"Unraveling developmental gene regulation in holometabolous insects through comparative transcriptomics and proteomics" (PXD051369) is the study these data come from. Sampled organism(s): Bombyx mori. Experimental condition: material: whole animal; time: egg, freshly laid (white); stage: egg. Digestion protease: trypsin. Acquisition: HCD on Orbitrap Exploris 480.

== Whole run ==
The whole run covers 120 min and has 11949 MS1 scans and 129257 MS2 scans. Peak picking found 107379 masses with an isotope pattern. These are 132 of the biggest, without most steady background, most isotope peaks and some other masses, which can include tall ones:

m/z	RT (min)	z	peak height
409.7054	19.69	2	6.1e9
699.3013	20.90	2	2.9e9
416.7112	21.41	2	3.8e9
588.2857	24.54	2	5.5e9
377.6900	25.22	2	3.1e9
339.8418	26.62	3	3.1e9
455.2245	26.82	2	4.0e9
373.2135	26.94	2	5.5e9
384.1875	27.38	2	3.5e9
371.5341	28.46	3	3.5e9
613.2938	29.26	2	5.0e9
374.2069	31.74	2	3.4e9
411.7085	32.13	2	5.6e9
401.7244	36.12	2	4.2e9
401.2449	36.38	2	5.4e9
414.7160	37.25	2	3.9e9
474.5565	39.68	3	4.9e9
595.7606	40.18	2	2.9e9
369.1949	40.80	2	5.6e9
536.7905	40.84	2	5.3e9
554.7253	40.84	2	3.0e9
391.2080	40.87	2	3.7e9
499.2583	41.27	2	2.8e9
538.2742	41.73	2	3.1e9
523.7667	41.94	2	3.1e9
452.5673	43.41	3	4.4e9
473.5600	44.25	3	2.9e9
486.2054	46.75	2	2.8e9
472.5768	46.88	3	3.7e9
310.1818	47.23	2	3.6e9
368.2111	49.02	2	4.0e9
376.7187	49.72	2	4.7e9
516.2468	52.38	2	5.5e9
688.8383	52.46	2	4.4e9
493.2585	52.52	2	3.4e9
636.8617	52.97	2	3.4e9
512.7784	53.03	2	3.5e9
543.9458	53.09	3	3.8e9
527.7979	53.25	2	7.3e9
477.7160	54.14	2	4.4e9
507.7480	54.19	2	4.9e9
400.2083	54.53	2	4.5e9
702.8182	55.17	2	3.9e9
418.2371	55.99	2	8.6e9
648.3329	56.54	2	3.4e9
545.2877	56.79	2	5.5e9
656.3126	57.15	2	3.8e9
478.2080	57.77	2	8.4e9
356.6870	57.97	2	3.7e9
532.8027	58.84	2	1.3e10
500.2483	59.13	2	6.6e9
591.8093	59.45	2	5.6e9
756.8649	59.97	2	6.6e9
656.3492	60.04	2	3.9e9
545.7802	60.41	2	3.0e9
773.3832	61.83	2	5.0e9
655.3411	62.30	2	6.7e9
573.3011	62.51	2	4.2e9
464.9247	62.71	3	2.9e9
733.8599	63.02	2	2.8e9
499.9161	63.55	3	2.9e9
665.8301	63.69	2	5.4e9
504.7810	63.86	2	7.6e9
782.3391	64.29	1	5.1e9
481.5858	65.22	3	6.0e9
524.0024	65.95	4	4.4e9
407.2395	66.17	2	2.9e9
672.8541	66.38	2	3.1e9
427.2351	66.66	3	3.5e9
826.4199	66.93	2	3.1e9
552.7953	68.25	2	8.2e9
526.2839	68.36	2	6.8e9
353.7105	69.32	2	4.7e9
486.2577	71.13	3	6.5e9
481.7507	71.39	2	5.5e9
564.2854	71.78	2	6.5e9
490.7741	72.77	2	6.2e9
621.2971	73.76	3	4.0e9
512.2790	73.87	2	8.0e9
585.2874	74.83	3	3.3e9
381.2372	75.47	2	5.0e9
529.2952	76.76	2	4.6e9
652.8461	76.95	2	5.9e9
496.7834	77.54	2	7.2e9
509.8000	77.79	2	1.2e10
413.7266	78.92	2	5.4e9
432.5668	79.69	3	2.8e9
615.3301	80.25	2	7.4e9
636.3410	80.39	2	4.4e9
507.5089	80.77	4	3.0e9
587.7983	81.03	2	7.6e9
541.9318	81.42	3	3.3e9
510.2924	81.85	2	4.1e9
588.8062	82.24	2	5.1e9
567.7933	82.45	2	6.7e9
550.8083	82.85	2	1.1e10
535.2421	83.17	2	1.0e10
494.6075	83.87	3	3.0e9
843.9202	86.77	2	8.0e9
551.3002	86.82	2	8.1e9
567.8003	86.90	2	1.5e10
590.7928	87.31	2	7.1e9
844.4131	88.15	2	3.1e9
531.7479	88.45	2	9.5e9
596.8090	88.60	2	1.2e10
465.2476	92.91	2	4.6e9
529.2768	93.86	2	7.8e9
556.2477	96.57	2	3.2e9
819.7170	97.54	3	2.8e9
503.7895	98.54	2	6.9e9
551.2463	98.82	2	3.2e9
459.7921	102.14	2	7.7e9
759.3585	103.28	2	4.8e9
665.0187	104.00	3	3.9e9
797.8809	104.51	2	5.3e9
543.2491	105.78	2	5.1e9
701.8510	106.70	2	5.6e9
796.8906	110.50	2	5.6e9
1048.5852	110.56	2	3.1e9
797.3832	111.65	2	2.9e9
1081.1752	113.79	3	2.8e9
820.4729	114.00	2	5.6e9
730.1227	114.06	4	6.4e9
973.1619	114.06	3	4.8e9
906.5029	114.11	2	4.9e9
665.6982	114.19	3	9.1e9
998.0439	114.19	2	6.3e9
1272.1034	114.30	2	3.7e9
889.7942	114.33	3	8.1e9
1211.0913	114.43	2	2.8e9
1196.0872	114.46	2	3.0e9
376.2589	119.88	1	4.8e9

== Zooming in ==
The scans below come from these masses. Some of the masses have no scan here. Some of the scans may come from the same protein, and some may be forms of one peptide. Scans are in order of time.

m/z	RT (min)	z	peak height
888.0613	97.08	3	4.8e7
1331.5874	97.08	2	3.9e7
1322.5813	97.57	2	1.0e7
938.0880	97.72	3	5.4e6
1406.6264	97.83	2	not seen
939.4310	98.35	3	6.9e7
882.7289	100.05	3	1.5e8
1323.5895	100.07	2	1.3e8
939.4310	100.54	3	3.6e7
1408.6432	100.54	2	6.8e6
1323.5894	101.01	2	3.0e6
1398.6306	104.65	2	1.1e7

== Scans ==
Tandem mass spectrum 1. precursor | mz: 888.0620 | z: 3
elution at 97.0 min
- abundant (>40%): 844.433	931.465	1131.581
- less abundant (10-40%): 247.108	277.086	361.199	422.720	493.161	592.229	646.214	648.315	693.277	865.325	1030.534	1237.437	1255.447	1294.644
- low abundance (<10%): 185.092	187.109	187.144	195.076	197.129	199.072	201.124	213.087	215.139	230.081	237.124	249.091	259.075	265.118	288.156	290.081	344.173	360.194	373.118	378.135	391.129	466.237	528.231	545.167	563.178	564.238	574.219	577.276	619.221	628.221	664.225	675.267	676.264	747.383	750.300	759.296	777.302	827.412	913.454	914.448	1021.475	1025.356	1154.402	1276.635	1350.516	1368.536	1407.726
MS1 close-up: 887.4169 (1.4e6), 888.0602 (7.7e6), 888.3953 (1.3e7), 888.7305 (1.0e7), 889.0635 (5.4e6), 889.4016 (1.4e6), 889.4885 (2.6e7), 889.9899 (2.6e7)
Annotation:
m/z 361.199: y2
m/z 577.276: y4
m/z 648.315: y5
m/z 747.383: y6
m/z 844.433: y7
m/z 422.720: y7^2
m/z 931.465: y8
m/z 466.237: y8^2
m/z 1030.534: y9
m/z 1131.581: y10
m/z 1294.644: y11
m/z 1407.726: y12
m/z 277.086: b2
m/z 378.135: b3
m/z 493.161: b4
m/z 592.229: b5
m/z 693.277: b6
m/z 750.300: b7
m/z 865.325: b8
m/z 1025.356: b9
m/z 1154.402: b10
m/z 1255.447: b11
m/z 1368.536: b12
m/z 344.173: y2-NH3
m/z 827.412: y7-NH3
m/z 913.454: y8-H2O
m/z 1276.635: y11-H2O
m/z 213.087: b2-CH4SO
m/z 259.075: b2-H2O
m/z 528.231: b5-CH4SO
m/z 574.219: b5-H2O
m/z 675.267: b6-H2O
m/z 1237.437: b11-H2O
m/z 1350.516: b12-H2O
m/z 249.091: a2
m/z 564.238: a5
m/z 185.092: int(SP)
m/z 187.109: int(VS)
m/z 187.144: int(TL-CO)
m/z 197.129: int(PV)
m/z 201.124: int(VT)
m/z 215.139: int(TL)
m/z 237.124: int(YT-CO)
m/z 247.108: int(YT-H2O)
m/z 265.118: int(YT)
m/z 288.156: int(TVS)
m/z 290.081: int(C(+57.02)E)
m/z 373.118: int(C(+57.02)ET-H2O)
m/z 391.129: int(C(+57.02)ET)
Proposed peptides:
- M(+15.99)ETDVTGDC(+57.02)ETLYTVSPVASEWR: secure
Protein: Vitellogenin (VG, Q27309)

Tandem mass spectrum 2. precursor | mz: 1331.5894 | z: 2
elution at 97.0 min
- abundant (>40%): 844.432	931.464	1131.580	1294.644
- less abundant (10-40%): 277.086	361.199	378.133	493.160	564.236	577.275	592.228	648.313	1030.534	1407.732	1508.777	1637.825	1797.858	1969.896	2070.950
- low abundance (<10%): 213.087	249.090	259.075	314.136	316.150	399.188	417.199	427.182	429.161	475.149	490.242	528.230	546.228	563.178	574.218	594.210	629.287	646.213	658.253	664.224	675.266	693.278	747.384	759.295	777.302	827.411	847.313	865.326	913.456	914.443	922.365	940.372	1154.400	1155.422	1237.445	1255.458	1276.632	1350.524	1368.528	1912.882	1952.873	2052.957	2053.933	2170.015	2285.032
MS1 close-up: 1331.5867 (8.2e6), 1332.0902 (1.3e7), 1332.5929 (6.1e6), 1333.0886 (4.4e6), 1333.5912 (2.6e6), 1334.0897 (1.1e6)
The same neutral mass as scan 1, at another charge and at about the same time. Shared peaks include that scan's y5, y6, y7, y8, y9, y10, y11 and y12.
Annotation:
m/z 361.199: y2
m/z 490.242: y3
m/z 577.275: y4
m/z 648.313: y5
m/z 747.384: y6
m/z 844.432: y7
m/z 931.464: y8
m/z 1030.534: y9
m/z 1131.580: y10
m/z 1294.644: y11
m/z 1407.732: y12
m/z 1508.777: y13
m/z 1637.825: y14
m/z 1797.858: y15
m/z 1912.882: y16
m/z 1969.896: y17
m/z 2070.950: y18
m/z 2170.015: y19
m/z 2285.032: y20
m/z 277.086: b2
m/z 378.133: b3
m/z 493.160: b4
m/z 592.228: b5
m/z 693.278: b6
m/z 865.326: b8
m/z 1154.400: b10
m/z 1255.458: b11
m/z 1368.528: b12
m/z 827.411: y7-NH3
m/z 913.456: y8-H2O
m/z 914.443: y8-NH3
m/z 1276.632: y11-H2O
m/z 1952.873: y17-NH3
m/z 2053.933: y18-NH3
m/z 213.087: b2-CH4SO
m/z 259.075: b2-H2O
m/z 314.136: b3-CH4SO
m/z 429.161: b4-CH4SO
m/z 475.149: b4-H2O
m/z 528.230: b5-CH4SO
m/z 574.218: b5-H2O
m/z 675.266: b6-H2O
m/z 847.313: b8-H2O
m/z 1237.445: b11-H2O
m/z 1350.524: b12-H2O
m/z 249.090: a2
m/z 564.236: a5
m/z 316.150: int(TDV)
m/z 417.199: int(TDVT)
Proposed peptides:
- M(+15.99)ETDVTGDC(+57.02)ETLYTVSPVASEWR: secure
Protein: Vitellogenin (VG, Q27309)

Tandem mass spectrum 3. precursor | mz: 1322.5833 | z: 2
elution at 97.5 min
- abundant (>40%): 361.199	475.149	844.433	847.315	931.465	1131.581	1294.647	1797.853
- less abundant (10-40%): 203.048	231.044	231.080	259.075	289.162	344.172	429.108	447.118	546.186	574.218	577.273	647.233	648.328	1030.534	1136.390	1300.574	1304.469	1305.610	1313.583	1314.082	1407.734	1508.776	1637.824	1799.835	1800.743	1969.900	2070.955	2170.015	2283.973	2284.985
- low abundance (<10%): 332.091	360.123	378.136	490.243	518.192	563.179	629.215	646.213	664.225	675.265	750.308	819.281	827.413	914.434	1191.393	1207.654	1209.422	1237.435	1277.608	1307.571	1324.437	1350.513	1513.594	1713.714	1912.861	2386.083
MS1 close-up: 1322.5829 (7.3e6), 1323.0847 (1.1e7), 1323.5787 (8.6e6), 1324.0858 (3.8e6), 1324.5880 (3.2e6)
Relative to scan 1, the neutral mass is about 18.01 Da lighter. The peaks in common include that scan's y2, y4, y7, y8, y9, y10, y11 and y12. Moved by the same mass: that scan's b2 to 259.075, b3 to 360.123, b4 to 475.149, b5 to 574.218, b6 to 675.265.
Annotation:
m/z 361.199: y2
m/z 490.243: y3
m/z 577.273: y4
m/z 844.433: y7
m/z 931.465: y8
m/z 1030.534: y9
m/z 1131.581: y10
m/z 1294.647: y11
m/z 1407.734: y12
m/z 1508.776: y13
m/z 1637.824: y14
m/z 1797.853: y15
m/z 1912.861: y16
m/z 1969.900: y17
m/z 2070.955: y18
m/z 2170.015: y19
m/z 2386.083: y21
m/z 259.075: b2
m/z 360.123: b3
m/z 475.149: b4
m/z 574.218: b5
m/z 675.265: b6
m/z 847.315: b8
m/z 1136.390: b10
m/z 1237.435: b11
m/z 1350.513: b12
m/z 1513.594: b13
m/z 1713.714: b15
m/z 1800.743: b16
m/z 2283.973: b21
m/z 344.172: y2-NH3
m/z 827.413: y7-NH3
m/z 914.434: y8-NH3
m/z 1277.608: y11-NH3
m/z 231.080: a2
m/z 1313.583: p-H2O^2
m/z 1314.082: p-NH3^2
m/z 2284.985: b21 isotope
Proposed peptides:
- M(+15.99)E(-18.01)TDVTGDC(+57.02)ETLYTVSPVASEWR: favoured
- M(+15.99)ETD(-18.01)VTGDC(+57.02)ETLYTVSPVASEWR: outside chance
Same sequence; the site is what is uncertain.
Protein: Vitellogenin (VG, Q27309)

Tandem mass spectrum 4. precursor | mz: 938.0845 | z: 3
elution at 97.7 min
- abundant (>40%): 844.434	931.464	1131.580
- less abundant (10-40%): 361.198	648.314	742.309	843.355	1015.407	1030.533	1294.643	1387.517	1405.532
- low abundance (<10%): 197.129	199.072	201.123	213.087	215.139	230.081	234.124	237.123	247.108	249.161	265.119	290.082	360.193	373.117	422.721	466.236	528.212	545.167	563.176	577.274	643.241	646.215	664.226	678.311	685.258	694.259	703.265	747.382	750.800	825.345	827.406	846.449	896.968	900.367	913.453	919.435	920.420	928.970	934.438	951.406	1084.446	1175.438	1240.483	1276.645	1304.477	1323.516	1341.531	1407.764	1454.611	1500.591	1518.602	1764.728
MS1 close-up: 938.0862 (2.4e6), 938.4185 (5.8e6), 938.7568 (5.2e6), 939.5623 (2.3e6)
Relative to scan 2, the neutral mass is about 150.07 Da heavier. Shared peaks include scan 2's y4, y5, y6, y7, y8, y9, y10 and y11. Shifted by that mass: scan 2's b3 to 528.212 (b4 here), b4 to 643.241 (b5 here), b5 to 742.309 (b6 here), b6 to 843.355 (b7 here), b8 to 1015.407 (b9 here).
Annotation:
m/z 361.198: y2
m/z 577.274: y4
m/z 648.314: y5
m/z 747.382: y6
m/z 844.434: y7
m/z 422.721: y7^2
m/z 931.464: y8
m/z 466.236: y8^2
m/z 1030.533: y9
m/z 1131.580: y10
m/z 1294.643: y11
m/z 528.212: b4
m/z 643.241: b5
m/z 742.309: b6
m/z 843.355: b7
m/z 900.367: b8
m/z 1015.407: b9
m/z 1175.438: b10
m/z 1304.477: b11
m/z 1405.532: b12
m/z 703.265: b12^2
m/z 1518.602: b13
m/z 827.406: y7-NH3
m/z 913.453: y8-H2O
m/z 1276.645: y11-H2O
m/z 678.311: b6-CH4SO
m/z 825.345: b7-H2O
m/z 951.406: b9-CH4SO
m/z 1240.483: b11-CH4SO
m/z 1341.531: b12-CH4SO
m/z 1387.517: b12-H2O
m/z 694.259: b12-H2O^2
m/z 1454.611: b13-CH4SO
m/z 1500.591: b13-H2O
m/z 750.800: b13-H2O^2
m/z 1764.728: b15-H2O
m/z 197.129: int(PV)
m/z 201.123: int(VT)
m/z 215.139: int(TL)
m/z 237.123: int(YT-CO)
m/z 247.108: int(YT-H2O)
m/z 265.119: int(YT)
m/z 290.082: int(C(+57.02)E)
Proposed peptides:
- KM(+15.99)ETDVTGDC(+57.02)ETLYTVSPVASEWR with a sodium ion in place of a proton (+21.982 Da) (unlocalised): probable
Protein: Vitellogenin (VG, Q27309)

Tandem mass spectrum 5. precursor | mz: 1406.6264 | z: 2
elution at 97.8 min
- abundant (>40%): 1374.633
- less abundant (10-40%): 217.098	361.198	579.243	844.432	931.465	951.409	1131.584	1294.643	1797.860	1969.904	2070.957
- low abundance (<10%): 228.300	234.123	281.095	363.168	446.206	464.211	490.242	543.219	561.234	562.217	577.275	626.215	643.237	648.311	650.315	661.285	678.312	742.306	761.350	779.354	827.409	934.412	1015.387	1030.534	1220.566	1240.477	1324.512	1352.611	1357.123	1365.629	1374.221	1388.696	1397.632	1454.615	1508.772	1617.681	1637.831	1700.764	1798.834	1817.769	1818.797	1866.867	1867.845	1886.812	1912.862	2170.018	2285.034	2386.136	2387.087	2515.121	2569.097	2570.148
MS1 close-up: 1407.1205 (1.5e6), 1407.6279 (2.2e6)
Same neutral mass as scan 4, at another charge and at about the same time. Recurring here: that scan's y2, y4, y5, y7, y8, y9, y10 and y11.
Annotation:
m/z 361.198: y2
m/z 490.242: y3
m/z 577.275: y4
m/z 648.311: y5
m/z 844.432: y7
m/z 931.465: y8
m/z 1030.534: y9
m/z 1131.584: y10
m/z 1294.643: y11
m/z 1508.772: y13
m/z 1637.831: y14
m/z 1797.860: y15
m/z 1912.862: y16
m/z 1969.904: y17
m/z 2070.957: y18
m/z 2170.018: y19
m/z 2285.034: y20
m/z 643.237: b5
m/z 742.306: b6
m/z 827.409: y7-NH3
m/z 363.168: b3-CH4SO
m/z 464.211: b4-CH4SO
m/z 579.243: b5-CH4SO
m/z 626.215: b5-NH3
m/z 678.312: b6-CH4SO
m/z 779.354: b7-CH4SO
m/z 951.409: b9-CH4SO
m/z 1240.477: b11-CH4SO
m/z 1454.615: b13-CH4SO
m/z 1617.681: b14-CH4SO
m/z 1374.633: p-CH4SO^2
m/z 1397.632: p-H2O^2
Proposed peptides:
- KM(+15.99)ETDVTGDC(+57.02)ETLYTVSPVASEWR with a sodium ion in place of a proton (+21.982 Da) (unlocalised): probable
Protein: Vitellogenin (VG, Q27309)

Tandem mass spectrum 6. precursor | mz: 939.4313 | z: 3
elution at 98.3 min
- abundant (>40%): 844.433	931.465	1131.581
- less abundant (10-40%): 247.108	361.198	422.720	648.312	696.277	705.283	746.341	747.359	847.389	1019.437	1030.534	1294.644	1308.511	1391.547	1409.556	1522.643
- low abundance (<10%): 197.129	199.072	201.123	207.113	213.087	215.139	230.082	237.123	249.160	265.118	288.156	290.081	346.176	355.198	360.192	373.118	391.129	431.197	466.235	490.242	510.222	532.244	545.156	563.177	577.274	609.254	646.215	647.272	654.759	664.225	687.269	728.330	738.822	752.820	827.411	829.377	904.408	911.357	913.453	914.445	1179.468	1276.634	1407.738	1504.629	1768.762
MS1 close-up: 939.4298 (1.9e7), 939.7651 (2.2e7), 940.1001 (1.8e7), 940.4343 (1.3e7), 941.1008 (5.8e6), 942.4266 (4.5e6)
Relative to scan 5, this peptide measures about 4.03 Da heavier. The peaks in common include scan 5's y3, y4, y5, y7, y8, y9, y10 and y11. Shifted by that mass: that scan's b5 to 647.272, b6 to 746.341.
Annotation:
m/z 361.198: y2
m/z 490.242: y3
m/z 577.274: y4
m/z 648.312: y5
m/z 844.433: y7
m/z 422.720: y7^2
m/z 931.465: y8
m/z 466.235: y8^2
m/z 1030.534: y9
m/z 1131.581: y10
m/z 1294.644: y11
m/z 1407.738: y12
m/z 431.197: b3
m/z 532.244: b4
m/z 647.272: b5
m/z 746.341: b6
m/z 847.389: b7
m/z 904.408: b8
m/z 1019.437: b9
m/z 510.222: b9^2
m/z 1179.468: b10
m/z 1308.511: b11
m/z 654.759: b11^2
m/z 1409.556: b12
m/z 705.283: b12^2
m/z 1522.643: b13
m/z 827.411: y7-NH3
m/z 913.453: y8-H2O
m/z 914.445: y8-NH3
m/z 1276.634: y11-H2O
m/z 728.330: b6-H2O
m/z 829.377: b7-H2O
m/z 1391.547: b12-H2O
m/z 696.277: b12-H2O^2
m/z 1504.629: b13-H2O
m/z 752.820: b13-H2O^2
m/z 197.129: int(PV)
m/z 201.123: int(VT)
m/z 215.139: int(TL)
m/z 237.123: int(YT-CO)
m/z 247.108: int(YT-H2O)
m/z 265.118: int(YT)
m/z 288.156: int(TVS)
m/z 290.081: int(C(+57.02)E)
m/z 355.198: int(SPVA)
m/z 373.118: int(C(+57.02)ET-H2O)
m/z 391.129: int(C(+57.02)ET)
Proposed peptides:
- (+26.02)-KM(+15.99)ETDVTGDC(+57.02)ETLYTVSPVASEWR: favoured
Protein: Vitellogenin (VG, Q27309), if the peptide is right

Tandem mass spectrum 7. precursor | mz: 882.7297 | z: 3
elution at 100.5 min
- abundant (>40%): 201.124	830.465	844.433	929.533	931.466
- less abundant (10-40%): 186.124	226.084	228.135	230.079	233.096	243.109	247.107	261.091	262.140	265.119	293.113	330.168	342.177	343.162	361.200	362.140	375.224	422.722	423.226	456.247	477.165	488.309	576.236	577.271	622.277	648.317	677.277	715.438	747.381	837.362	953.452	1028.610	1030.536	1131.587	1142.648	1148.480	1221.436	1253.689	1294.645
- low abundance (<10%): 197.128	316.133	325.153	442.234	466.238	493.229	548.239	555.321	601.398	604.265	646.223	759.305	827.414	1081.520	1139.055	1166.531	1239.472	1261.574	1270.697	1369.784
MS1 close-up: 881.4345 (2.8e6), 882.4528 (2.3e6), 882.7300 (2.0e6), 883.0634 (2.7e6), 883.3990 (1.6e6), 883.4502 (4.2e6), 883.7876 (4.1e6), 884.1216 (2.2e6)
Compared with scan 1, this peptide measures about 16.00 Da lighter. Shared peaks include that scan's y6, y7, y7^2, y8, y8^2, y9, y10 and y11. Shifted by that mass: that scan's b2 to 261.091, b3 to 362.140, b4 to 477.165, b5 to 576.236, b6 to 677.277.
Annotation:
m/z 361.200: y2
m/z 577.271: y4
m/z 648.317: y5
m/z 747.381: y6
m/z 844.433: y7
m/z 422.722: y7^2
m/z 931.466: y8
m/z 466.238: y8^2
m/z 1030.536: y9
m/z 1131.587: y10
m/z 1294.645: y11
m/z 261.091: b2
m/z 362.140: b3
m/z 477.165: b4
m/z 576.236: b5
m/z 677.277: b6
m/z 1239.472: b11
m/z 827.414: y7-NH3
m/z 1221.436: b11-H2O
m/z 233.096: a2
m/z 548.239: a5
m/z 423.226: y7^2 isotope
Proposed peptides:
- METDVTGDC(+57.02)ETLYTVSPVASEWR: secure
Protein: Vitellogenin (VG, Q27309)

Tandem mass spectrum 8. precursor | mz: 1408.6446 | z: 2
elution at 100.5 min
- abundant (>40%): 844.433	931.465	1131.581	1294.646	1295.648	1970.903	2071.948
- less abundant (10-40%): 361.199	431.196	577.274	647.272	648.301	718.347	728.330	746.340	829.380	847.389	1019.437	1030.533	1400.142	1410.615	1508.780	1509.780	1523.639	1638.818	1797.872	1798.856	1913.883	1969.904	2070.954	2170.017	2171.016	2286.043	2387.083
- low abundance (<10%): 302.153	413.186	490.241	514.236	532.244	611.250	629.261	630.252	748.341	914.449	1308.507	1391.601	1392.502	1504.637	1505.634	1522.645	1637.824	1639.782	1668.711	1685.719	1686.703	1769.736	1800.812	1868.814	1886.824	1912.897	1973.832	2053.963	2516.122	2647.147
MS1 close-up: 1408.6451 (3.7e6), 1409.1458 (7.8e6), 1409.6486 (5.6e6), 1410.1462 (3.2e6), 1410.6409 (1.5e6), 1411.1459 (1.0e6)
Compared with scan 5, the neutral mass is about 4.04 Da heavier. Shared peaks include scan 5's y9, y10, y11, y13, y14, y17, y18 and y19. Moved by the same mass: scan 5's b5 to 647.272, b6 to 746.340.
Annotation:
m/z 361.199: y2
m/z 490.241: y3
m/z 577.274: y4
m/z 844.433: y7
m/z 931.465: y8
m/z 1030.533: y9
m/z 1131.581: y10
m/z 1294.646: y11
m/z 1508.780: y13
m/z 1637.824: y14
m/z 1969.904: y17
m/z 2070.954: y18
m/z 2170.017: y19
m/z 302.153: b2
m/z 431.196: b3
m/z 532.244: b4
m/z 647.272: b5
m/z 746.340: b6
m/z 847.389: b7
m/z 1019.437: b9
m/z 1308.507: b11
m/z 1522.645: b13
m/z 1685.719: b14
m/z 413.186: b3-H2O
m/z 514.236: b4-H2O
m/z 629.261: b5-H2O
m/z 728.330: b6-H2O
m/z 829.380: b7-H2O
m/z 1504.637: b13-H2O
m/z 1769.736: b15-NH3
m/z 718.347: a6
m/z 1400.142: p-NH3^2
m/z 1295.648: y11 isotope
m/z 1505.634: b13-H2O isotope
m/z 1509.780: y13 isotope
m/z 1523.639: b13 isotope
m/z 1638.818: y14 isotope
Proposed peptides:
- (+26.02)-KM(+15.99)ETDVTGDC(+57.02)ETLYTVSPVASEWR: probable
Protein: Vitellogenin (VG, Q27309)

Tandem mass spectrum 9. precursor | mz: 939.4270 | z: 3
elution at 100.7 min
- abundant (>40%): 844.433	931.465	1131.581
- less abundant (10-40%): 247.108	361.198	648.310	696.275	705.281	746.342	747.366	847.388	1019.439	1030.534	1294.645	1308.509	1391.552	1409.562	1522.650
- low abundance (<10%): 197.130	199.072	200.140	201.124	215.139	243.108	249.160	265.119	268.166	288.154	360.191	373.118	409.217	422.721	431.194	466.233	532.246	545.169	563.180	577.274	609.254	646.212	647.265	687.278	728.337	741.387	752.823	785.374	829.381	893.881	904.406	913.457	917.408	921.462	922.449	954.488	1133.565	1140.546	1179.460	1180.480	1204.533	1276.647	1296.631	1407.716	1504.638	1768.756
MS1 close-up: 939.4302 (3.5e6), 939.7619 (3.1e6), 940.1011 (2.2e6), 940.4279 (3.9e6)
Annotation:
m/z 361.198: y2
m/z 577.274: y4
m/z 648.310: y5
m/z 844.433: y7
m/z 422.721: y7^2
m/z 931.465: y8
m/z 466.233: y8^2
m/z 1030.534: y9
m/z 1131.581: y10
m/z 1294.645: y11
m/z 1407.716: y12
m/z 431.194: b3
m/z 532.246: b4
m/z 647.265: b5
m/z 746.342: b6
m/z 847.388: b7
m/z 904.406: b8
m/z 1019.439: b9
m/z 1179.460: b10
m/z 1308.509: b11
m/z 1409.562: b12
m/z 705.281: b12^2
m/z 1522.650: b13
m/z 893.881: b15^2
m/z 913.457: y8-H2O
m/z 1276.647: y11-H2O
m/z 728.337: b6-H2O
m/z 829.381: b7-H2O
m/z 1391.552: b12-H2O
m/z 696.275: b12-H2O^2
m/z 1504.638: b13-H2O
m/z 752.823: b13-H2O^2
m/z 1768.756: b15-H2O
m/z 197.130: int(PV)
m/z 201.124: int(VT)
m/z 215.139: int(TL)
m/z 247.108: int(YT-H2O)
m/z 265.119: int(YT)
m/z 268.166: int(PVA)
m/z 288.154: int(TVS)
Proposed peptides:
- (+42.01)-KMETDVTGDC(+57.02)ETLYTVSPVASEWR: uncertain
Protein: Vitellogenin (VG, Q27309), if the peptide is right

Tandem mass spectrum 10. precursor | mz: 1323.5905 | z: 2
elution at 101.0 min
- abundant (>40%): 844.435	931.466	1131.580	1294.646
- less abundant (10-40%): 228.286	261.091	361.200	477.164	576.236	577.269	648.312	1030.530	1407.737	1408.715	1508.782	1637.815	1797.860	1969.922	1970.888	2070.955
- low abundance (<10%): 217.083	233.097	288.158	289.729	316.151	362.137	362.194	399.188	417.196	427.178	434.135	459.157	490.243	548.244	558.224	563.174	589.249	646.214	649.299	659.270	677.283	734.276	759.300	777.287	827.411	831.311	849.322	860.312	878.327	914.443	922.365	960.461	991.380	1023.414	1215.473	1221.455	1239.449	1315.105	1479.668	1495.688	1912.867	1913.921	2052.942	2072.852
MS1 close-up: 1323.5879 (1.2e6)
The same neutral mass as scan 7, at another charge. Recurring here: scan 7's y2, y4, y5, y7, y8, y9, y10 and y11.
Annotation:
m/z 361.200: y2
m/z 490.243: y3
m/z 577.269: y4
m/z 648.312: y5
m/z 844.435: y7
m/z 931.466: y8
m/z 1030.530: y9
m/z 1131.580: y10
m/z 1294.646: y11
m/z 1407.737: y12
m/z 1508.782: y13
m/z 1637.815: y14
m/z 1797.860: y15
m/z 1912.867: y16
m/z 1969.922: y17
m/z 2070.955: y18
m/z 261.091: b2
m/z 362.137: b3
m/z 477.164: b4
m/z 576.236: b5
m/z 677.283: b6
m/z 849.322: b8
m/z 1239.449: b11
m/z 827.411: y7-NH3
m/z 914.443: y8-NH3
m/z 2052.942: y18-H2O
m/z 459.157: b4-H2O
m/z 558.224: b5-H2O
m/z 659.270: b6-H2O
m/z 831.311: b8-H2O
m/z 1221.455: b11-H2O
m/z 233.097: a2
m/z 548.244: a5
m/z 217.083: int(TD)
m/z 288.158: int(TVS)
m/z 316.151: int(TDV)
m/z 417.196: int(TDVT)
m/z 434.135: int(TGDC(+57.02))
Proposed peptides:
- METDVTGDC(+57.02)ETLYTVSPVASEWR: secure
Protein: Vitellogenin (VG, Q27309)

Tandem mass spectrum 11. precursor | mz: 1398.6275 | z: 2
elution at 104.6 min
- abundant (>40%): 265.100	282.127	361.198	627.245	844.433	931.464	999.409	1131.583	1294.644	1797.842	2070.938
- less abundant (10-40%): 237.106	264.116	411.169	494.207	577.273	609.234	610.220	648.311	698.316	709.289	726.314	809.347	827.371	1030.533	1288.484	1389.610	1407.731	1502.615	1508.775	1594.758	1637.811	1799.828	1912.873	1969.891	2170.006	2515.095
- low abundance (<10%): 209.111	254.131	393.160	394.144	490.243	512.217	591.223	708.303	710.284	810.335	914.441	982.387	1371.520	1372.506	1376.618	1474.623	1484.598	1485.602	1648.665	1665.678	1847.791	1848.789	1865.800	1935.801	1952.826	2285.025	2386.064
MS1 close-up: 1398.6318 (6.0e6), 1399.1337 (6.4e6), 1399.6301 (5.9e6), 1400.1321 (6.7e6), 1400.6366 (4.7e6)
Annotation: none made
Proposed peptides: no confident match

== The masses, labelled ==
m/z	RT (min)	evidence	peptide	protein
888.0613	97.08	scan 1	M(+15.99)ETDVTGDC(+57.02)ETLYTVSPVASEWR	VG
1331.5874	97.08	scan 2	M(+15.99)ETDVTGDC(+57.02)ETLYTVSPVASEWR	VG
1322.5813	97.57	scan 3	M(+15.99)E(-18.01)TDVTGDC(+57.02)ETLYTVSPVASEWR (site uncertain)	VG
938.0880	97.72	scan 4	KM(+15.99)ETDVTGDC(+57.02)ETLYTVSPVASEWR with a sodium ion in place of a proton (+21.982 Da); the site is not settled	VG
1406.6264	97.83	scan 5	KM(+15.99)ETDVTGDC(+57.02)ETLYTVSPVASEWR, carrying a sodium ion in place of a proton (+21.982 Da) at an undetermined site	VG
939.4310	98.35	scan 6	(+26.02)-KM(+15.99)ETDVTGDC(+57.02)ETLYTVSPVASEWR (uncertain)	VG, if the peptide is right
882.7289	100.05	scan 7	METDVTGDC(+57.02)ETLYTVSPVASEWR	VG
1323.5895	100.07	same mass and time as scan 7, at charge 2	METDVTGDC(+57.02)ETLYTVSPVASEWR	VG
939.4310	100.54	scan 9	(+42.01)-KMETDVTGDC(+57.02)ETLYTVSPVASEWR (only a guess)	VG, if the peptide is right
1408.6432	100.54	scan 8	(+26.02)-KM(+15.99)ETDVTGDC(+57.02)ETLYTVSPVASEWR	VG
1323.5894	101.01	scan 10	METDVTGDC(+57.02)ETLYTVSPVASEWR	VG
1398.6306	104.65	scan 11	not assigned	-

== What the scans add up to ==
- Scans 1, 2, 3, 4, 5, 7, 8 and 10: 2 peptides of Vitellogenin (VG, Q27309). These scans cover residues 175-198 of its 1782 residues. Scans 6 and 9 may belong here too.